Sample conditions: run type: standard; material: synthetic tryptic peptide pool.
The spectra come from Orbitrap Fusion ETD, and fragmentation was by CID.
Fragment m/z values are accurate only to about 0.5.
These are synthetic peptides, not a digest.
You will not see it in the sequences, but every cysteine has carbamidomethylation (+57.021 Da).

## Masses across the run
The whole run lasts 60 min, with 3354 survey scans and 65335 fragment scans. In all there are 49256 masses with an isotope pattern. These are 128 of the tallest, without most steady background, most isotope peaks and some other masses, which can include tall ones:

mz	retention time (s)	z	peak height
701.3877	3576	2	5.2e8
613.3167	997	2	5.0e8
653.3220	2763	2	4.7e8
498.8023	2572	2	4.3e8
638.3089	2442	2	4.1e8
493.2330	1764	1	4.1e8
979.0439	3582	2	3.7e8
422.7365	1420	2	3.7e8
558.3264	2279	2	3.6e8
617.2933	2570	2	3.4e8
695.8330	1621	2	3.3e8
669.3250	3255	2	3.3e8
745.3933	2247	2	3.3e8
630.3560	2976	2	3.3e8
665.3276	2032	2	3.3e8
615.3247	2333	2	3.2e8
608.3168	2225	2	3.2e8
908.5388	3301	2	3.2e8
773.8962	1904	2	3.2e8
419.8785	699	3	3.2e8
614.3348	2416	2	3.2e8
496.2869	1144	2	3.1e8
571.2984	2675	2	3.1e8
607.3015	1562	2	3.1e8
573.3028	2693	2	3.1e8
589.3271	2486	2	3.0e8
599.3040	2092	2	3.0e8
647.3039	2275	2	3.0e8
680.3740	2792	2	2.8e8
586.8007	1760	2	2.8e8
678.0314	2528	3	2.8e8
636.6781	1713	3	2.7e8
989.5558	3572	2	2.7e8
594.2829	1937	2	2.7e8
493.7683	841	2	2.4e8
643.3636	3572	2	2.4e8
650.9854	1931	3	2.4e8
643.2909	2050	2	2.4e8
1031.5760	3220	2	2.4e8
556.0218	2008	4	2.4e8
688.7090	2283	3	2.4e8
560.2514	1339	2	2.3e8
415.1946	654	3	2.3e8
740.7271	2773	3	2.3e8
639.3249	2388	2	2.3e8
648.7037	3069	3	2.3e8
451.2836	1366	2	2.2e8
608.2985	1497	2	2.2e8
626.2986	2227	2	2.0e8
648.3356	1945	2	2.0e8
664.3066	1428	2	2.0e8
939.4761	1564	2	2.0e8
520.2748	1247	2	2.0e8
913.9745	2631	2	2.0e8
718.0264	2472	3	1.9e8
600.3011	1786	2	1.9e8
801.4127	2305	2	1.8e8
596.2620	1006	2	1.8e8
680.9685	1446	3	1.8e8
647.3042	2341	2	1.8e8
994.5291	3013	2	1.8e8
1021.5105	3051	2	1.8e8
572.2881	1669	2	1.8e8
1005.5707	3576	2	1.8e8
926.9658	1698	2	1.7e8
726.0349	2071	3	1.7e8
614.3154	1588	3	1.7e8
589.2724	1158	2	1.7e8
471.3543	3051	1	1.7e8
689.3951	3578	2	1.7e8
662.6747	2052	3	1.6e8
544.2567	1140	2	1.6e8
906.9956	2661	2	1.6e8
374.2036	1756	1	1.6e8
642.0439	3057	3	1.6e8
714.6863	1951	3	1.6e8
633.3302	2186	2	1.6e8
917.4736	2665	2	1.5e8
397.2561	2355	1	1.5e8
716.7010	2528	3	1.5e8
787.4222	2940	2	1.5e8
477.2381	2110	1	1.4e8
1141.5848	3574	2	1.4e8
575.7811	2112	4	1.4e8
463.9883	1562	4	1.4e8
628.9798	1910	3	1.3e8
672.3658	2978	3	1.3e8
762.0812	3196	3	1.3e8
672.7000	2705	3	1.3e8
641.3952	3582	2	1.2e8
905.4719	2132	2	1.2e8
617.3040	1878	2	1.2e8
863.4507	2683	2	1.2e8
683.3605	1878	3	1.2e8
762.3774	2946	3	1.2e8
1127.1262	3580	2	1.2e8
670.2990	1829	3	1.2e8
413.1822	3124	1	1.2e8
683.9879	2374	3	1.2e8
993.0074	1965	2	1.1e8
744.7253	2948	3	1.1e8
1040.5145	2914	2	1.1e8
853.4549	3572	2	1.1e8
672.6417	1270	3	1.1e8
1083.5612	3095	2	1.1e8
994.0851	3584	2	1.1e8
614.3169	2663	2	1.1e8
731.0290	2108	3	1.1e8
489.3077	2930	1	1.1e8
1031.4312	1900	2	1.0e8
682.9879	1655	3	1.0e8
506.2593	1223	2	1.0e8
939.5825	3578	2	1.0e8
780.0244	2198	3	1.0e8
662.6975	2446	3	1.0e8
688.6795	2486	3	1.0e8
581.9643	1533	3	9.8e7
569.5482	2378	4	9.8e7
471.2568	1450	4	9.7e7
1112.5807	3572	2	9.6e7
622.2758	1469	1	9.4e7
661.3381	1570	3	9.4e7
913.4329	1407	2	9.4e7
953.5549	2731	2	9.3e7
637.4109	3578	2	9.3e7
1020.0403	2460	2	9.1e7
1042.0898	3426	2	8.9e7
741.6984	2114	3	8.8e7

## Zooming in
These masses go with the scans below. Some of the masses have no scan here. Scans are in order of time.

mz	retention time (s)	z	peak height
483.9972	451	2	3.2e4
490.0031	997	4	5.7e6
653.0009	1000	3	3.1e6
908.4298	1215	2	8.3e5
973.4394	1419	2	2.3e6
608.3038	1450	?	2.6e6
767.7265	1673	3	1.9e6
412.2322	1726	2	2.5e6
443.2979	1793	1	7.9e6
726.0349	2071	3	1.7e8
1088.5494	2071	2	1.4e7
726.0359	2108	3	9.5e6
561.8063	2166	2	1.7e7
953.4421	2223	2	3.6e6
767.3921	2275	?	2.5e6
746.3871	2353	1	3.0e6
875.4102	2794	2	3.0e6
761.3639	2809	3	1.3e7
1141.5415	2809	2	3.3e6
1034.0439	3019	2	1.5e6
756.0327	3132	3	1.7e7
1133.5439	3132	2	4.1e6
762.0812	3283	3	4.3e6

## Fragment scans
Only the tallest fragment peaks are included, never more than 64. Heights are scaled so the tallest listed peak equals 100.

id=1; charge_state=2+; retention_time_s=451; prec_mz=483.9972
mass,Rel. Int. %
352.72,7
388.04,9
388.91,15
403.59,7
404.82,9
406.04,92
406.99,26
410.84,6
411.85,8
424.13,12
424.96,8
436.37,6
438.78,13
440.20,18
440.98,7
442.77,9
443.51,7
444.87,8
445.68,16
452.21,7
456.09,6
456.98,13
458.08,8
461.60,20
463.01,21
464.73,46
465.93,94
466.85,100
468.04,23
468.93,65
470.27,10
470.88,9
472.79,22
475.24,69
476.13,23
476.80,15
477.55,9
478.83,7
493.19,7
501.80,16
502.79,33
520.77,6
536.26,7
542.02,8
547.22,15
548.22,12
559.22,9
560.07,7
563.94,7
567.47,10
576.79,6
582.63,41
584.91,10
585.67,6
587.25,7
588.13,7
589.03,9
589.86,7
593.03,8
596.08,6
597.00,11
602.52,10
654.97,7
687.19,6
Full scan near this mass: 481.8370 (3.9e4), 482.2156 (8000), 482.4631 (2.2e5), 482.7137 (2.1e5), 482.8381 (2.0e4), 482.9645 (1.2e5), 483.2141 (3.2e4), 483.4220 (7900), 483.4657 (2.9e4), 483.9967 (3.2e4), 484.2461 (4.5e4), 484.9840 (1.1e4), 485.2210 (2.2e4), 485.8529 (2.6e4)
Peak assignments: -
Proposed peptide: no confident match

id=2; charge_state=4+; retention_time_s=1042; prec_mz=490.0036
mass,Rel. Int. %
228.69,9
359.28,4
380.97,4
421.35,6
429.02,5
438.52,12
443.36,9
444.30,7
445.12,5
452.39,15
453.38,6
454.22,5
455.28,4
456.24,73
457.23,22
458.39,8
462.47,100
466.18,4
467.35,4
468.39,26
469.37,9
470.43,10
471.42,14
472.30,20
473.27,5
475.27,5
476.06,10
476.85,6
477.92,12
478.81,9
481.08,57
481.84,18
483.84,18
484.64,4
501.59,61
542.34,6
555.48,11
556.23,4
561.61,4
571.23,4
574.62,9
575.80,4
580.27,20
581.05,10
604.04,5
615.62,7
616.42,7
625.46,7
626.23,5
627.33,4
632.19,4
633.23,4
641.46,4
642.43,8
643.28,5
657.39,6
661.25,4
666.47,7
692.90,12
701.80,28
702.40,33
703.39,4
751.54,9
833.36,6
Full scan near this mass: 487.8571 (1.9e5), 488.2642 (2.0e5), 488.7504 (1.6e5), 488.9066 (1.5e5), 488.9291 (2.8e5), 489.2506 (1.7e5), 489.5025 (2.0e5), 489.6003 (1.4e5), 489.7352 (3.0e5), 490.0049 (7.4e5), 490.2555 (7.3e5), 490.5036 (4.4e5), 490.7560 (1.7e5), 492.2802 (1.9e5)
Peak assignments: 359.28 [y3+] | 456.24 [y4+] | 228.69 [y4++] | 555.48 [y5+] | 462.47 [y9++] | 574.62 [y17+++] | 421.35 [b4+] | 467.35 [b9++] | 666.47 [b13++] | 701.80 [b14++] | 468.39 [b14+++] | 751.54 [b15++] | 501.59 [b15+++] | 692.90 [b14-H2O++] | 457.23 [y4+ isotope]
Proposed peptide: HVSPNHSSSTPVTAVPPSR
Reliability: 99%

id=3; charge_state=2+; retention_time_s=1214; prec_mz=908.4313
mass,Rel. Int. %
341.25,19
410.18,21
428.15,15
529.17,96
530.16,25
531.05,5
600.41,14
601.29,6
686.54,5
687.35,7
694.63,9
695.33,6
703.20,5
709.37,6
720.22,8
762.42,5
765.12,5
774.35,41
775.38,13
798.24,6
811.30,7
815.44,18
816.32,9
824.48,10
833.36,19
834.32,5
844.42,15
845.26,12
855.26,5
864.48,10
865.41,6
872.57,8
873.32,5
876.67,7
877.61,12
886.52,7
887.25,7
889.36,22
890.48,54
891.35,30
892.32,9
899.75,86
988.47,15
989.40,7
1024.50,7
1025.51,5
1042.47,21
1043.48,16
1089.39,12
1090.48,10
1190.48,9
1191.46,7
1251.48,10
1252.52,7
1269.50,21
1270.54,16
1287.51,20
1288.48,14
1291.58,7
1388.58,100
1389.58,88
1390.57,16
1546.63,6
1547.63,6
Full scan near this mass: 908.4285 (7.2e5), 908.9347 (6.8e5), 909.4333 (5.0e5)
Peak assignments: 529.17 [y4+] | 600.41 [y5+] | 687.35 [y6+] | 774.35 [y7+] | 889.36 [y8+] | 988.47 [y9+] | 1089.39 [y10+] | 1190.48 [y11+] | 1291.58 [y12+] | 1388.58 [y13+] | 1546.63 [y15+] | 824.48 [y16++] | 428.15 [b5+] | 1042.47 [b11+] | 1287.51 [b14+] | 815.44 [y16-H2O++] | 410.18 [b5-H2O+] | 709.37 [b8-H2O+] | 1024.50 [b11-H2O+] | 1269.50 [b14-H2O+] | 899.75 [parent-H2O++] | 530.16 [y4+ isotope] | 601.29 [y5+ isotope] | 775.38 [y7+ isotope] | 989.40 [y9+ isotope] | 1025.51 [b11-H2O+ isotope] | 1043.48 [b11+ isotope] | 1090.48 [y10+ isotope] | 1191.46 [y11+ isotope] | 1270.54 [b14-H2O+ isotope] | 1288.48 [b14+ isotope] | 1389.58 [y13+ isotope] | 1547.63 [y15+ isotope]
Proposed peptide: PATGTPTTTVDSSAPPCR
Reliability: 99%

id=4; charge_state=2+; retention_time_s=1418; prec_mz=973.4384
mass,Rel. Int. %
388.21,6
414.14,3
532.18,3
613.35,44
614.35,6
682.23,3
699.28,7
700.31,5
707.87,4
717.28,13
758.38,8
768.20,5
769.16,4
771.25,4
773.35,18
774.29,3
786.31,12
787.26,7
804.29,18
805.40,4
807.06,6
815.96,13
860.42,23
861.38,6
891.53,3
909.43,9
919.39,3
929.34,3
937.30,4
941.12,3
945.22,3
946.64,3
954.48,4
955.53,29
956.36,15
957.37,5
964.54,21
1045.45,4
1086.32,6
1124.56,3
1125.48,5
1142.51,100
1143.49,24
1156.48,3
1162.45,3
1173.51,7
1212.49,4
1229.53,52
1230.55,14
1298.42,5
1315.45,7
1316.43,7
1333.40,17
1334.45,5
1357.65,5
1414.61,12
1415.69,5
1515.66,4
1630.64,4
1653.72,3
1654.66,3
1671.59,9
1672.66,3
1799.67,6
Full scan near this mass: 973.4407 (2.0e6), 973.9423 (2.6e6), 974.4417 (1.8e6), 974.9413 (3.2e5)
Peak assignments: 388.21 [y3+] | 613.35 [y5+] | 773.35 [y6+] | 860.42 [y7+] | 1045.45 [y9+] | 1142.51 [y10+] | 1229.53 [y11+] | 1357.65 [y12+] | 1414.61 [y13+] | 707.87 [y13++] | 1515.66 [y14+] | 758.38 [y14++] | 1630.64 [y15+] | 815.96 [y15++] | 532.18 [b4+] | 717.28 [b6+] | 804.29 [b7+] | 1086.32 [b10+] | 1173.51 [b11+] | 1333.40 [b12+] | 1671.59 [b15+] | 1799.67 [b16+] | 1124.56 [y10-H2O+] | 1125.48 [y10-NH3+] | 1212.49 [y11-NH3+] | 699.28 [b6-H2O+] | 786.31 [b7-H2O+] | 954.48 [b9-H2O+] | 1156.48 [b11-NH3+] | 1315.45 [b12-H2O+] | 1653.72 [b15-H2O+] | 964.54 [parent-H2O++] | 614.35 [y5+ isotope] | 774.29 [y6+ isotope] | 805.40 [b7+ isotope] | 861.38 [y7+ isotope] | 1143.49 [y10+ isotope] | 1230.55 [y11+ isotope] | 1334.45 [b12+ isotope] | 1415.69 [y13+ isotope] | 1672.66 [b15+ isotope]
Proposed peptide: WEDTGQSPANSCPQIQK
Reliability: 99%

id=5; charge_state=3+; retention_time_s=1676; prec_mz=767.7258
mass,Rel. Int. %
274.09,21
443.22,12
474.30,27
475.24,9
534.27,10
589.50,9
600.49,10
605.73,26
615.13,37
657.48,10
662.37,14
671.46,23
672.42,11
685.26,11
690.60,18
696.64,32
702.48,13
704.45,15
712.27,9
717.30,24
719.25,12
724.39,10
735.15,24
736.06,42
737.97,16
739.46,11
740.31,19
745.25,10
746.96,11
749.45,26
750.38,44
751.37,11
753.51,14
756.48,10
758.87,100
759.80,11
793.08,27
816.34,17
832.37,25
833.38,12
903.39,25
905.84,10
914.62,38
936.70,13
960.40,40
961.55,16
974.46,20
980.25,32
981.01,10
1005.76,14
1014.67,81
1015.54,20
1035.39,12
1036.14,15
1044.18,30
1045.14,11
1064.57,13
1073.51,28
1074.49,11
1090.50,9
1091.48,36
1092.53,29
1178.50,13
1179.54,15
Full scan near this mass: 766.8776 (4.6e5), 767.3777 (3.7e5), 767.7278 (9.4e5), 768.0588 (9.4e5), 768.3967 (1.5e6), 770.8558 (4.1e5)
Peak assignments: 274.09 [y2+] | 474.30 [y4+] | 717.30 [y6+] | 832.37 [y7+] | 960.40 [y8+] | 1073.51 [y9+] | 737.97 [y12++] | 816.34 [y13++] | 936.70 [y15++] | 980.25 [y16++] | 1044.18 [y17++] | 696.64 [y17+++] | 1091.48 [b9+] | 615.13 [b10++] | 793.08 [b13++] | 914.62 [b15++] | 1014.67 [b17++] | 662.37 [b11-H2O++] | 671.46 [b11++ or b6+] | 475.24 [y4+ isotope] | 833.38 [y7+ isotope] | 961.55 [y8+ isotope] | 1074.49 [y9+ isotope] | 1092.53 [b9+ isotope]
Proposed peptide: TLQSLQRTYHLQDQDAEVR
Reliability: 99%

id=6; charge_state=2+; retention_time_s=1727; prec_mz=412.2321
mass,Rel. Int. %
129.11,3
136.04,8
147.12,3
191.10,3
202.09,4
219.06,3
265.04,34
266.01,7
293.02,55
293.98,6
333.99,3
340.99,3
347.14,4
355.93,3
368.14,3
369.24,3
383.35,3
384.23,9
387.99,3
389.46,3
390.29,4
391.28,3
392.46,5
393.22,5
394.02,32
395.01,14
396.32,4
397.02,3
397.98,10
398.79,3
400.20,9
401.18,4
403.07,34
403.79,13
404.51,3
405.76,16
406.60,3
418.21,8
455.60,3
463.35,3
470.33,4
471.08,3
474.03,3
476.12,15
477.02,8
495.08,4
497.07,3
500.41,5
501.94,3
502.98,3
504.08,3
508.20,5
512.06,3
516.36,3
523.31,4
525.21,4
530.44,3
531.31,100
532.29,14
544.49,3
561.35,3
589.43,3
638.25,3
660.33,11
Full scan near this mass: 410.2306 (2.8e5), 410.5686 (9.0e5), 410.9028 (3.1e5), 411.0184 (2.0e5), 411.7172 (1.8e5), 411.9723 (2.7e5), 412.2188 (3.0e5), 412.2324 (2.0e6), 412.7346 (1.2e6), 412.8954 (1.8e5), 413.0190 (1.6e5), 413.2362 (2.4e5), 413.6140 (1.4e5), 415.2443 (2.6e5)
Peak assignments: 147.12 [y1+] | 347.14 [y3+] | 418.21 [y4+] | 531.31 [y5+] | 660.33 [y6+] | 293.02 [b2+] | 400.20 [y4-H2O+] | 265.04 [a2+] | 403.07 [parent-H2O++] | 532.29 [y5+ isotope]
Proposed peptide: YELASLK
Reliability: 98%

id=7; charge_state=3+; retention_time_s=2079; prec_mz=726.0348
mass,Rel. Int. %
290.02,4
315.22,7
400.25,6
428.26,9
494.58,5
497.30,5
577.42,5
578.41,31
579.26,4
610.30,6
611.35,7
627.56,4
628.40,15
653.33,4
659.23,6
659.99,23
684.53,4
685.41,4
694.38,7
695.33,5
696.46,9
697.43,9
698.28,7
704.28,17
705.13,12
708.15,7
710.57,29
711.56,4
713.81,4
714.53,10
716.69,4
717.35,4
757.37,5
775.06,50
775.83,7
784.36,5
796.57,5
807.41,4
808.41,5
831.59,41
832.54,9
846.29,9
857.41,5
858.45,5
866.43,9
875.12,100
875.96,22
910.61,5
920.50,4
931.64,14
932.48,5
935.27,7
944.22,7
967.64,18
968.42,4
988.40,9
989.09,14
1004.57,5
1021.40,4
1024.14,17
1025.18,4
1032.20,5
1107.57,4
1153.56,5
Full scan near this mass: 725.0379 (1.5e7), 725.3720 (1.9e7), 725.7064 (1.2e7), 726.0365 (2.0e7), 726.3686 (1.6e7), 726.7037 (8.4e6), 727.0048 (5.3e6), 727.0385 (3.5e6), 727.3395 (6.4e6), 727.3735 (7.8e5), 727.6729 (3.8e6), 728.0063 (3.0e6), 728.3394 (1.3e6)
Peak assignments: 290.02 [y2+] | 578.41 [y10++] | 659.99 [y11++] | 710.57 [y12++] | 775.06 [y13++] | 831.59 [y14++] | 875.12 [y15++] | 931.64 [y16++] | 988.40 [y17++] | 1032.20 [y18++] | 315.22 [b3+] | 428.26 [b4+] | 628.40 [b6+] | 757.37 [b7+] | 1021.40 [b9+] | 944.22 [b17++] | 717.35 [y6-NH3+] | 497.30 [b5-H2O+] | 611.35 [b6-NH3+]
Proposed peptide: LSNLSLETYPAPRESLDDR
Reliability: 99%

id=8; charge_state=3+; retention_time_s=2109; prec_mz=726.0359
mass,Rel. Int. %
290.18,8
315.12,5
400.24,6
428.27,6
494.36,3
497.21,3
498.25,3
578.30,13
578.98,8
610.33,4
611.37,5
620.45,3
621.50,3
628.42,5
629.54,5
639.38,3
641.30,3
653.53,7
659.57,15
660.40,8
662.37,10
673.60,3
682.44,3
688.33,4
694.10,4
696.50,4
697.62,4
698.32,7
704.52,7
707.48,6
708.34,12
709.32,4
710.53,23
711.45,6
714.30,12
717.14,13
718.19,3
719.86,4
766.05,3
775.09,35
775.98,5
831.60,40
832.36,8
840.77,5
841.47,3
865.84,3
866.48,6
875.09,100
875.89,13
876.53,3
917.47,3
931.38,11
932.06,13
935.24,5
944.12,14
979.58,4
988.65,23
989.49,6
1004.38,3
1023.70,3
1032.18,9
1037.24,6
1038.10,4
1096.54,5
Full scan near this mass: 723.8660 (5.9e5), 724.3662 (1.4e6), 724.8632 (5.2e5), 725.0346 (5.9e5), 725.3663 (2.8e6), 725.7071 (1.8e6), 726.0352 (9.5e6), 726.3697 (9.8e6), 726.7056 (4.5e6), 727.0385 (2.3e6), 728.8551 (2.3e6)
The same precursor as scan 7. The peaks in common include scan 7's y10++, y12++, y13++, y14++, y15++, y16++, y17++ and y18++.
Peak assignments: 290.18 [y2+] | 578.30 [y10++] | 710.53 [y12++] | 775.09 [y13++] | 831.60 [y14++] | 875.09 [y15++] | 931.38 [y16++] | 988.65 [y17++] | 1032.18 [y18++] | 315.12 [b3+] | 428.27 [b4+] | 628.42 [b6+] | 944.12 [b17++] | 498.25 [b5-NH3+] | 610.33 [b6-H2O+] | 611.37 [b6-NH3+] | 841.47 [b8-NH3+] | 659.57 [y17+++ or y11++]
Proposed peptide: LSNLSLETYPAPRESLDDR
Reliability: 99%

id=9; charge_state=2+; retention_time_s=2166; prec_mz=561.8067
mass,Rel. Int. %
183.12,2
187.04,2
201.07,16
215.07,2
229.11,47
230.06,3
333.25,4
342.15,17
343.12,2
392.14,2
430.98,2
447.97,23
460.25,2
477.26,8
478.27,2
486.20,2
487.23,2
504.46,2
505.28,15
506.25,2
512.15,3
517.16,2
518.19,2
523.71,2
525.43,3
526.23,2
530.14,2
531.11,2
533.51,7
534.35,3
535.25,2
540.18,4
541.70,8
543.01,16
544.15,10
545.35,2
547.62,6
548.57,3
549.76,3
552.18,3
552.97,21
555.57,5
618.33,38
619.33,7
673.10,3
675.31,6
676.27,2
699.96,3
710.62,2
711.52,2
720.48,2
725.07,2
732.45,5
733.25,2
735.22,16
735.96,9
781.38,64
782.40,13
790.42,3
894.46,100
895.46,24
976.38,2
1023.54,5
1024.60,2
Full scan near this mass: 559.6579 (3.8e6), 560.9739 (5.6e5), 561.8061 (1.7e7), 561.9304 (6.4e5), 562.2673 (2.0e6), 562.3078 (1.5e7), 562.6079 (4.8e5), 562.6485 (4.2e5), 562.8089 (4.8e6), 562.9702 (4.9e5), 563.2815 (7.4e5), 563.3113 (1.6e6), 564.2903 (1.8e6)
Peak assignments: 333.25 [y3+] | 618.33 [y6+] | 781.38 [y7+] | 894.46 [y8+] | 447.97 [y8++] | 1023.54 [y9+] | 512.15 [y9++] | 229.11 [b2+] | 342.15 [b3+] | 505.28 [b4+] | 675.31 [b6+] | 790.42 [b7+] | 976.38 [b9+] | 487.23 [b4-H2O+] | 201.07 [a2+] | 477.26 [a4+] | 552.97 [parent-H2O++] | 506.25 [b4+ isotope] | 619.33 [y6+ isotope] | 676.27 [b6+ isotope] | 782.40 [y7+ isotope] | 895.46 [y8+ isotope] | 1024.60 [y9+ isotope]
Proposed peptide: VEIYGLDSVK
Reliability: 99%

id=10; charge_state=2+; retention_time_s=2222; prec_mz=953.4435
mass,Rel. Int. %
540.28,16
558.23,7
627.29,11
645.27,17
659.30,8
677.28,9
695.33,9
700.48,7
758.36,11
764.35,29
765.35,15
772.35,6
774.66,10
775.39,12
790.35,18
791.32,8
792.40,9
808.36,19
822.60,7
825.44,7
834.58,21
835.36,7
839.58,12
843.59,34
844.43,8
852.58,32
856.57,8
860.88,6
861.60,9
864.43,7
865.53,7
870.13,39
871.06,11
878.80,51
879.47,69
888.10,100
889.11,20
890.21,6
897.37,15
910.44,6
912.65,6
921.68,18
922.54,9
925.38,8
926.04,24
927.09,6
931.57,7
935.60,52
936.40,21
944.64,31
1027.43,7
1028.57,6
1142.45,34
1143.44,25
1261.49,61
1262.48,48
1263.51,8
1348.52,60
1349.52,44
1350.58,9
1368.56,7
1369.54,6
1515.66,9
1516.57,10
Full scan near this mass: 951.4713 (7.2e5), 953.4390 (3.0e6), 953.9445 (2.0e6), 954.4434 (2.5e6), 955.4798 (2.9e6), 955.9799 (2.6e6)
Peak assignments: 764.35 [y7+] | 879.47 [y8+] | 1261.49 [y11+] | 1348.52 [y12+] | 839.58 [y15++] | 558.23 [b5+] | 645.27 [b6+] | 1027.43 [b9+] | 1142.45 [b10+] | 1368.56 [b12+] | 1515.66 [b13+] | 758.36 [b13++] | 852.58 [b15++] | 888.10 [b16++] | 540.28 [b5-H2O+] | 627.29 [b6-H2O+] | 944.64 [parent-H2O++] | 765.35 [y7+ isotope] | 1143.44 [b10+ isotope] | 1262.48 [y11+ isotope] | 1349.52 [y12+ isotope] | 1369.54 [b12+ isotope] | 1516.57 [b13+ isotope]
Proposed peptide: DLESLSPREDPEM(ox)STAL
Reliability: 99%

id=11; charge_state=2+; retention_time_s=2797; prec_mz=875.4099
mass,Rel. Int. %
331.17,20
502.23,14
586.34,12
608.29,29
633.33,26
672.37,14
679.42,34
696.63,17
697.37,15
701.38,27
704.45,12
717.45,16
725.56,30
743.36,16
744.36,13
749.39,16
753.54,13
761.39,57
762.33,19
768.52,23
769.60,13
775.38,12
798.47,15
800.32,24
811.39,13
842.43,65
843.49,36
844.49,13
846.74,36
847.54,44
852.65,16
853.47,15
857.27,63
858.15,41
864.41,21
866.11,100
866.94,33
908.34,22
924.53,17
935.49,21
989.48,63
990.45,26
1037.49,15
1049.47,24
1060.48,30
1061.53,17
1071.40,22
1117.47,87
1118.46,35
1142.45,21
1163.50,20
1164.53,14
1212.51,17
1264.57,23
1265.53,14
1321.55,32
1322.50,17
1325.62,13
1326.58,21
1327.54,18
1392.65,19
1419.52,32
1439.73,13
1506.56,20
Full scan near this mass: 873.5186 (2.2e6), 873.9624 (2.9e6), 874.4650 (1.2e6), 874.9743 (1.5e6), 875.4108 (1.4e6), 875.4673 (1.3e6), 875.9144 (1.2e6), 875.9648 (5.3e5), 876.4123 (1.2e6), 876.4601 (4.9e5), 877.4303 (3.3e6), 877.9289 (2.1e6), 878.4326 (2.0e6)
Peak assignments: 331.17 [y3+] | 608.29 [y5+] | 679.42 [y6+] | 842.43 [y7+] | 989.48 [y8+] | 1060.48 [y9+] | 1117.47 [y10+] | 1264.57 [y11+] | 1321.55 [y12+] | 1392.65 [y13+] | 633.33 [b6+] | 908.34 [b9+] | 1071.40 [b10+] | 1142.45 [b11+] | 1419.52 [b13+] | 1506.56 [b14+] | 672.37 [b7-H2O+] | 743.36 [b8-H2O+] | 761.39 [b8+ or y14++] | 866.11 [parent-H2O++] | 843.49 [y7+ isotope] | 990.45 [y8+ isotope] | 1061.53 [y9+ isotope] | 1118.46 [y10+ isotope] | 1265.53 [y11+ isotope] | 1322.50 [y12+ isotope]
Proposed peptide: DLEAGFGAFYANYSPK
Reliability: 99%

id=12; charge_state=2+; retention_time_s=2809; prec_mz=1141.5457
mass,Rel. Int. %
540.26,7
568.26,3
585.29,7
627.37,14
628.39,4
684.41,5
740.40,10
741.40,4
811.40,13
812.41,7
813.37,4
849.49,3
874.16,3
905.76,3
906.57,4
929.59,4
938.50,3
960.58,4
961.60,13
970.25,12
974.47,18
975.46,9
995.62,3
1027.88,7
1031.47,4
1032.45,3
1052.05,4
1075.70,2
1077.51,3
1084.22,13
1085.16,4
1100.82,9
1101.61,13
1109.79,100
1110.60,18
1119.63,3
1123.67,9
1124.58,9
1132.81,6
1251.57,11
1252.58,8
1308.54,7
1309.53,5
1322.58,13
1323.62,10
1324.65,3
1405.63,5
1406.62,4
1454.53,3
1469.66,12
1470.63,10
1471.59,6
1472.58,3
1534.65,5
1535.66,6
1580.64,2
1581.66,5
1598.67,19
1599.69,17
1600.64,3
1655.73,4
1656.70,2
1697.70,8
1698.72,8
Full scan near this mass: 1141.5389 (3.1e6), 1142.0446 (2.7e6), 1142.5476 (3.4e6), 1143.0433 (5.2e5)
Peak assignments: 540.26 [y4+] | 627.37 [y5+] | 740.40 [y6+] | 811.40 [y7+] | 974.47 [y8+] | 1251.57 [y10+] | 1322.58 [y11+] | 1469.66 [y12+] | 1598.67 [y13+] | 1697.70 [y14+] | 849.49 [y14++] | 970.25 [y16++] | 1084.22 [y18++] | 585.29 [b5+] | 684.41 [b6+] | 813.37 [b7+] | 1031.47 [b9+] | 1308.54 [b11+] | 1471.59 [b12+] | 1655.73 [b14+] | 1119.63 [y9-H2O+] | 1580.64 [y13-H2O+] | 1581.66 [y13-NH3+] | 568.26 [b5-NH3+] | 1454.53 [b12-NH3+] | 628.39 [y5+ isotope] | 741.40 [y6+ isotope] | 812.41 [y7+ isotope] | 975.46 [y8+ isotope] | 1032.45 [b9+ isotope] | 1252.58 [y10+ isotope] | 1309.53 [b11+ isotope] | 1323.62 [y11+ isotope] | 1470.63 [y12+ isotope] | 1472.58 [b12+ isotope] | 1599.69 [y13+ isotope] | 1656.70 [b14+ isotope] | 1698.72 [y14+ isotope]
Proposed peptide: DLDQLVEM(ox)ANYYALSHQQK
Reliability: 99%

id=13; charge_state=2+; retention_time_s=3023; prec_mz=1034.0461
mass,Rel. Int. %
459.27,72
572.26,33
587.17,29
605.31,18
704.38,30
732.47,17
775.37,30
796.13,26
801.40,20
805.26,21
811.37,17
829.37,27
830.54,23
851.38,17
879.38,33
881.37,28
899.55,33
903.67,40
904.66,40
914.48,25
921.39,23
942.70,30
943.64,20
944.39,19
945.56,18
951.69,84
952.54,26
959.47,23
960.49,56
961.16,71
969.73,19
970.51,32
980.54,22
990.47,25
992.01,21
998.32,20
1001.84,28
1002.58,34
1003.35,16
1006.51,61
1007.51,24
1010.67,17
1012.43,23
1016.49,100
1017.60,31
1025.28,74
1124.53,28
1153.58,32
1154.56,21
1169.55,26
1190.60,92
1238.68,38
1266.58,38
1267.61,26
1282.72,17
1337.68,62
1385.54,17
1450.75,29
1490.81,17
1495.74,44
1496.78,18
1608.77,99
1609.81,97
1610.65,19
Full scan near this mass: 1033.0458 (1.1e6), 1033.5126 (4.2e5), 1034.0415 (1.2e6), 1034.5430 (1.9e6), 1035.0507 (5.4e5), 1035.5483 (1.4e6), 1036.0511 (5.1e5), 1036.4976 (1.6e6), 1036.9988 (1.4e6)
Peak assignments: 459.27 [y4+] | 572.26 [y5+] | 801.40 [y7+] | 914.48 [y8+] | 1238.68 [y11+] | 829.37 [b7+] | 1153.58 [b10+] | 1266.58 [b11+] | 1495.74 [b13+] | 1608.77 [b14+] | 960.49 [b17++] | 1450.75 [y13-H2O+] | 811.37 [b7-H2O+] | 1012.43 [a9+] | 1025.28 [parent-H2O++] | 1154.56 [b10+ isotope] | 1267.61 [b11+ isotope] | 1496.78 [b13+ isotope] | 1609.81 [b14+ isotope]
Proposed peptide: VQHSFETPNILTQLPTIE
Reliability: 90%

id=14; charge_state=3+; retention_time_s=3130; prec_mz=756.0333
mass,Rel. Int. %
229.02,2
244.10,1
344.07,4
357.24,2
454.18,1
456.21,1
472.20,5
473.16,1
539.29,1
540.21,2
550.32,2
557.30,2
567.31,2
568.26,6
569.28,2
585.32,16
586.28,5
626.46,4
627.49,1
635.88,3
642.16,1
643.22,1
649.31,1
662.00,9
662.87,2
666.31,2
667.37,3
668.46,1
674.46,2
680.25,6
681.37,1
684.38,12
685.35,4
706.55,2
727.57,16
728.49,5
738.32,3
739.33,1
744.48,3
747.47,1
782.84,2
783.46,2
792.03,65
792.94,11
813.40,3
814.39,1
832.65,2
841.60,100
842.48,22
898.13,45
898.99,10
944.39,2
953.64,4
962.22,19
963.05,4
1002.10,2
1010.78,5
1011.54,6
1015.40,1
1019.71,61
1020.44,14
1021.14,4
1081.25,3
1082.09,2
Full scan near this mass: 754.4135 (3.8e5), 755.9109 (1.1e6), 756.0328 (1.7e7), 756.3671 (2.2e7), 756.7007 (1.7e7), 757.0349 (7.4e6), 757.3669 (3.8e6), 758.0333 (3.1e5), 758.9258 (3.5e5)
Compared with scan 12, the neutral mass is about 16.00 Da lighter. The peaks in common include that scan's b5+, b6+ and b7+. Moved by the same mass, divided by the ion's charge: that scan's y14++ to 841.60, y16++ to 962.22.
Peak assignments: 626.46 [y10++] | 662.00 [y11++] | 727.57 [y12++] | 792.03 [y13++] | 841.60 [y14++] | 898.13 [y15++] | 962.22 [y16++] | 1019.71 [y17++] | 680.25 [y17+++] | 344.07 [b3+] | 472.20 [b4+] | 585.32 [b5+] | 684.38 [b6+] | 813.40 [b7+] | 944.39 [b8+] | 567.31 [b5-H2O+] | 568.26 [b5-NH3+] | 666.31 [b6-H2O+] | 667.37 [b6-NH3+] | 473.16 [b4+ isotope] | 586.28 [b5+ isotope] | 668.46 [b6-NH3+ isotope] | 685.35 [b6+ isotope] | 814.39 [b7+ isotope]
Proposed peptide: DLDQLVEMANYYALSHQQK
Reliability: 99%

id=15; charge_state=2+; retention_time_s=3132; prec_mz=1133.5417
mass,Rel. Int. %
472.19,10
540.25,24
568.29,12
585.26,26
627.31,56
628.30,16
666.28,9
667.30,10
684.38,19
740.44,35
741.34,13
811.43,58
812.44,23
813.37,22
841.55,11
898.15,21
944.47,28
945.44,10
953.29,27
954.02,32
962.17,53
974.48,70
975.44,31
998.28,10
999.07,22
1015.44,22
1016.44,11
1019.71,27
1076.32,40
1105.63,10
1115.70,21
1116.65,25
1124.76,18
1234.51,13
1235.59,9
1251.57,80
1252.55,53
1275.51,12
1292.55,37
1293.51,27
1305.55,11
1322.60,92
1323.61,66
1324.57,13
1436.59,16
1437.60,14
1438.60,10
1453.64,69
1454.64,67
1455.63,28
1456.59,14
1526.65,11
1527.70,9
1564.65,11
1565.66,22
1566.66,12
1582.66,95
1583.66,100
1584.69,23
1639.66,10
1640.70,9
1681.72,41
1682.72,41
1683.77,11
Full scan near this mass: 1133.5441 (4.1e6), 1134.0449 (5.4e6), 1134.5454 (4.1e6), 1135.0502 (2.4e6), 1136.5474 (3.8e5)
The same neutral mass as scan 14, in a different charge state and at about the same time. The peaks in common include scan 14's b5+, b6+, b7+, b8+, y14++, y15++, y16++ and y17++.
Peak assignments: 540.25 [y4+] | 627.31 [y5+] | 740.44 [y6+] | 811.43 [y7+] | 974.48 [y8+] | 1251.57 [y10+] | 1322.60 [y11+] | 1453.64 [y12+] | 1582.66 [y13+] | 1681.72 [y14+] | 841.55 [y14++] | 898.15 [y15++] | 962.17 [y16++] | 1019.71 [y17++] | 1076.32 [y18++] | 472.19 [b4+] | 585.26 [b5+] | 684.38 [b6+] | 813.37 [b7+] | 944.47 [b8+] | 1015.44 [b9+] | 1292.55 [b11+] | 1455.63 [b12+] | 1526.65 [b13+] | 1639.66 [b14+] | 1234.51 [y10-NH3+] | 1305.55 [y11-NH3+] | 1436.59 [y12-NH3+] | 1564.65 [y13-H2O+] | 1565.66 [y13-NH3+] | 568.29 [b5-NH3+] | 666.28 [b6-H2O+] | 667.30 [b6-NH3+] | 1275.51 [b11-NH3+] | 1124.76 [parent-H2O++] | 628.30 [y5+ isotope] | 741.34 [y6+ isotope] | 812.44 [y7+ isotope] | 945.44 [b8+ isotope] | 975.44 [y8+ isotope] | 1016.44 [b9+ isotope] | 1235.59 [y10-NH3+ isotope] | 1252.55 [y10+ isotope] | 1293.51 [b11+ isotope] | 1323.61 [y11+ isotope] | 1454.64 [y12+ isotope] | 1456.59 [b12+ isotope] | 1527.70 [b13+ isotope] | 1566.66 [y13-NH3+ isotope] | 1583.66 [y13+ isotope] | 1640.70 [b14+ isotope] | 1682.72 [y14+ isotope]
Proposed peptide: DLDQLVEMANYYALSHQQK
Reliability: 99%

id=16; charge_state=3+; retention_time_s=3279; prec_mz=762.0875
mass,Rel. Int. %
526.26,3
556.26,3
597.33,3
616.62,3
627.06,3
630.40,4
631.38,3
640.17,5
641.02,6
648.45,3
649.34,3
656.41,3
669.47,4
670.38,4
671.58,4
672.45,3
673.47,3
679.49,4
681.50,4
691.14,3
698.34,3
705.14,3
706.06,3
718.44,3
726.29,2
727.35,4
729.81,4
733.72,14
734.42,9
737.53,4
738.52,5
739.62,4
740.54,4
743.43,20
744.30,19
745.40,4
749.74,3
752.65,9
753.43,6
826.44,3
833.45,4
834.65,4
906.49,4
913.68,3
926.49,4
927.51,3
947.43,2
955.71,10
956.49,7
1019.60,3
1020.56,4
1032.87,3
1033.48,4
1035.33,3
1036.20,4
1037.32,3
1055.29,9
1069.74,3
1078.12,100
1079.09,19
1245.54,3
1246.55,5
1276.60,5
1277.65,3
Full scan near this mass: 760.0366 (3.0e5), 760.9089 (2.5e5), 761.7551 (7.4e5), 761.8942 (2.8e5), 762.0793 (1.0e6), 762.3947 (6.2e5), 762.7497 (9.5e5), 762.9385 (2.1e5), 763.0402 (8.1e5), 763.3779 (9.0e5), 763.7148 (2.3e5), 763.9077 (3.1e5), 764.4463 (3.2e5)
Peak assignments: -
Proposed peptide: no reliable match

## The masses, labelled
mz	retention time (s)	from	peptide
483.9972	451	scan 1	not assigned
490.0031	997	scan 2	HVSPNHSSSTPVTAVPPSR
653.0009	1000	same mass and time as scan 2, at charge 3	HVSPNHSSSTPVTAVPPSR
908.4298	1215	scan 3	PATGTPTTTVDSSAPPCR
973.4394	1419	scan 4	WEDTGQSPANSCPQIQK
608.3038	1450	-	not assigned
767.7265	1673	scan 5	TLQSLQRTYHLQDQDAEVR
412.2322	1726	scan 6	YELASLK
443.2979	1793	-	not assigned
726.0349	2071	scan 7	LSNLSLETYPAPRESLDDR
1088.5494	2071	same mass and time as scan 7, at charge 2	LSNLSLETYPAPRESLDDR
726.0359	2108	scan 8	LSNLSLETYPAPRESLDDR
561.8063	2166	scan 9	VEIYGLDSVK
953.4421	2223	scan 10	DLESLSPREDPEM(ox)STAL
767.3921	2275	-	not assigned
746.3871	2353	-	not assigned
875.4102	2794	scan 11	DLEAGFGAFYANYSPK
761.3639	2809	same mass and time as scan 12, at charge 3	DLDQLVEM(ox)ANYYALSHQQK
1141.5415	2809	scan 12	DLDQLVEM(ox)ANYYALSHQQK
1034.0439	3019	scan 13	VQHSFETPNILTQLPTIE
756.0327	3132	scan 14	DLDQLVEMANYYALSHQQK
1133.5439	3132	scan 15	DLDQLVEMANYYALSHQQK
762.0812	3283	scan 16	not assigned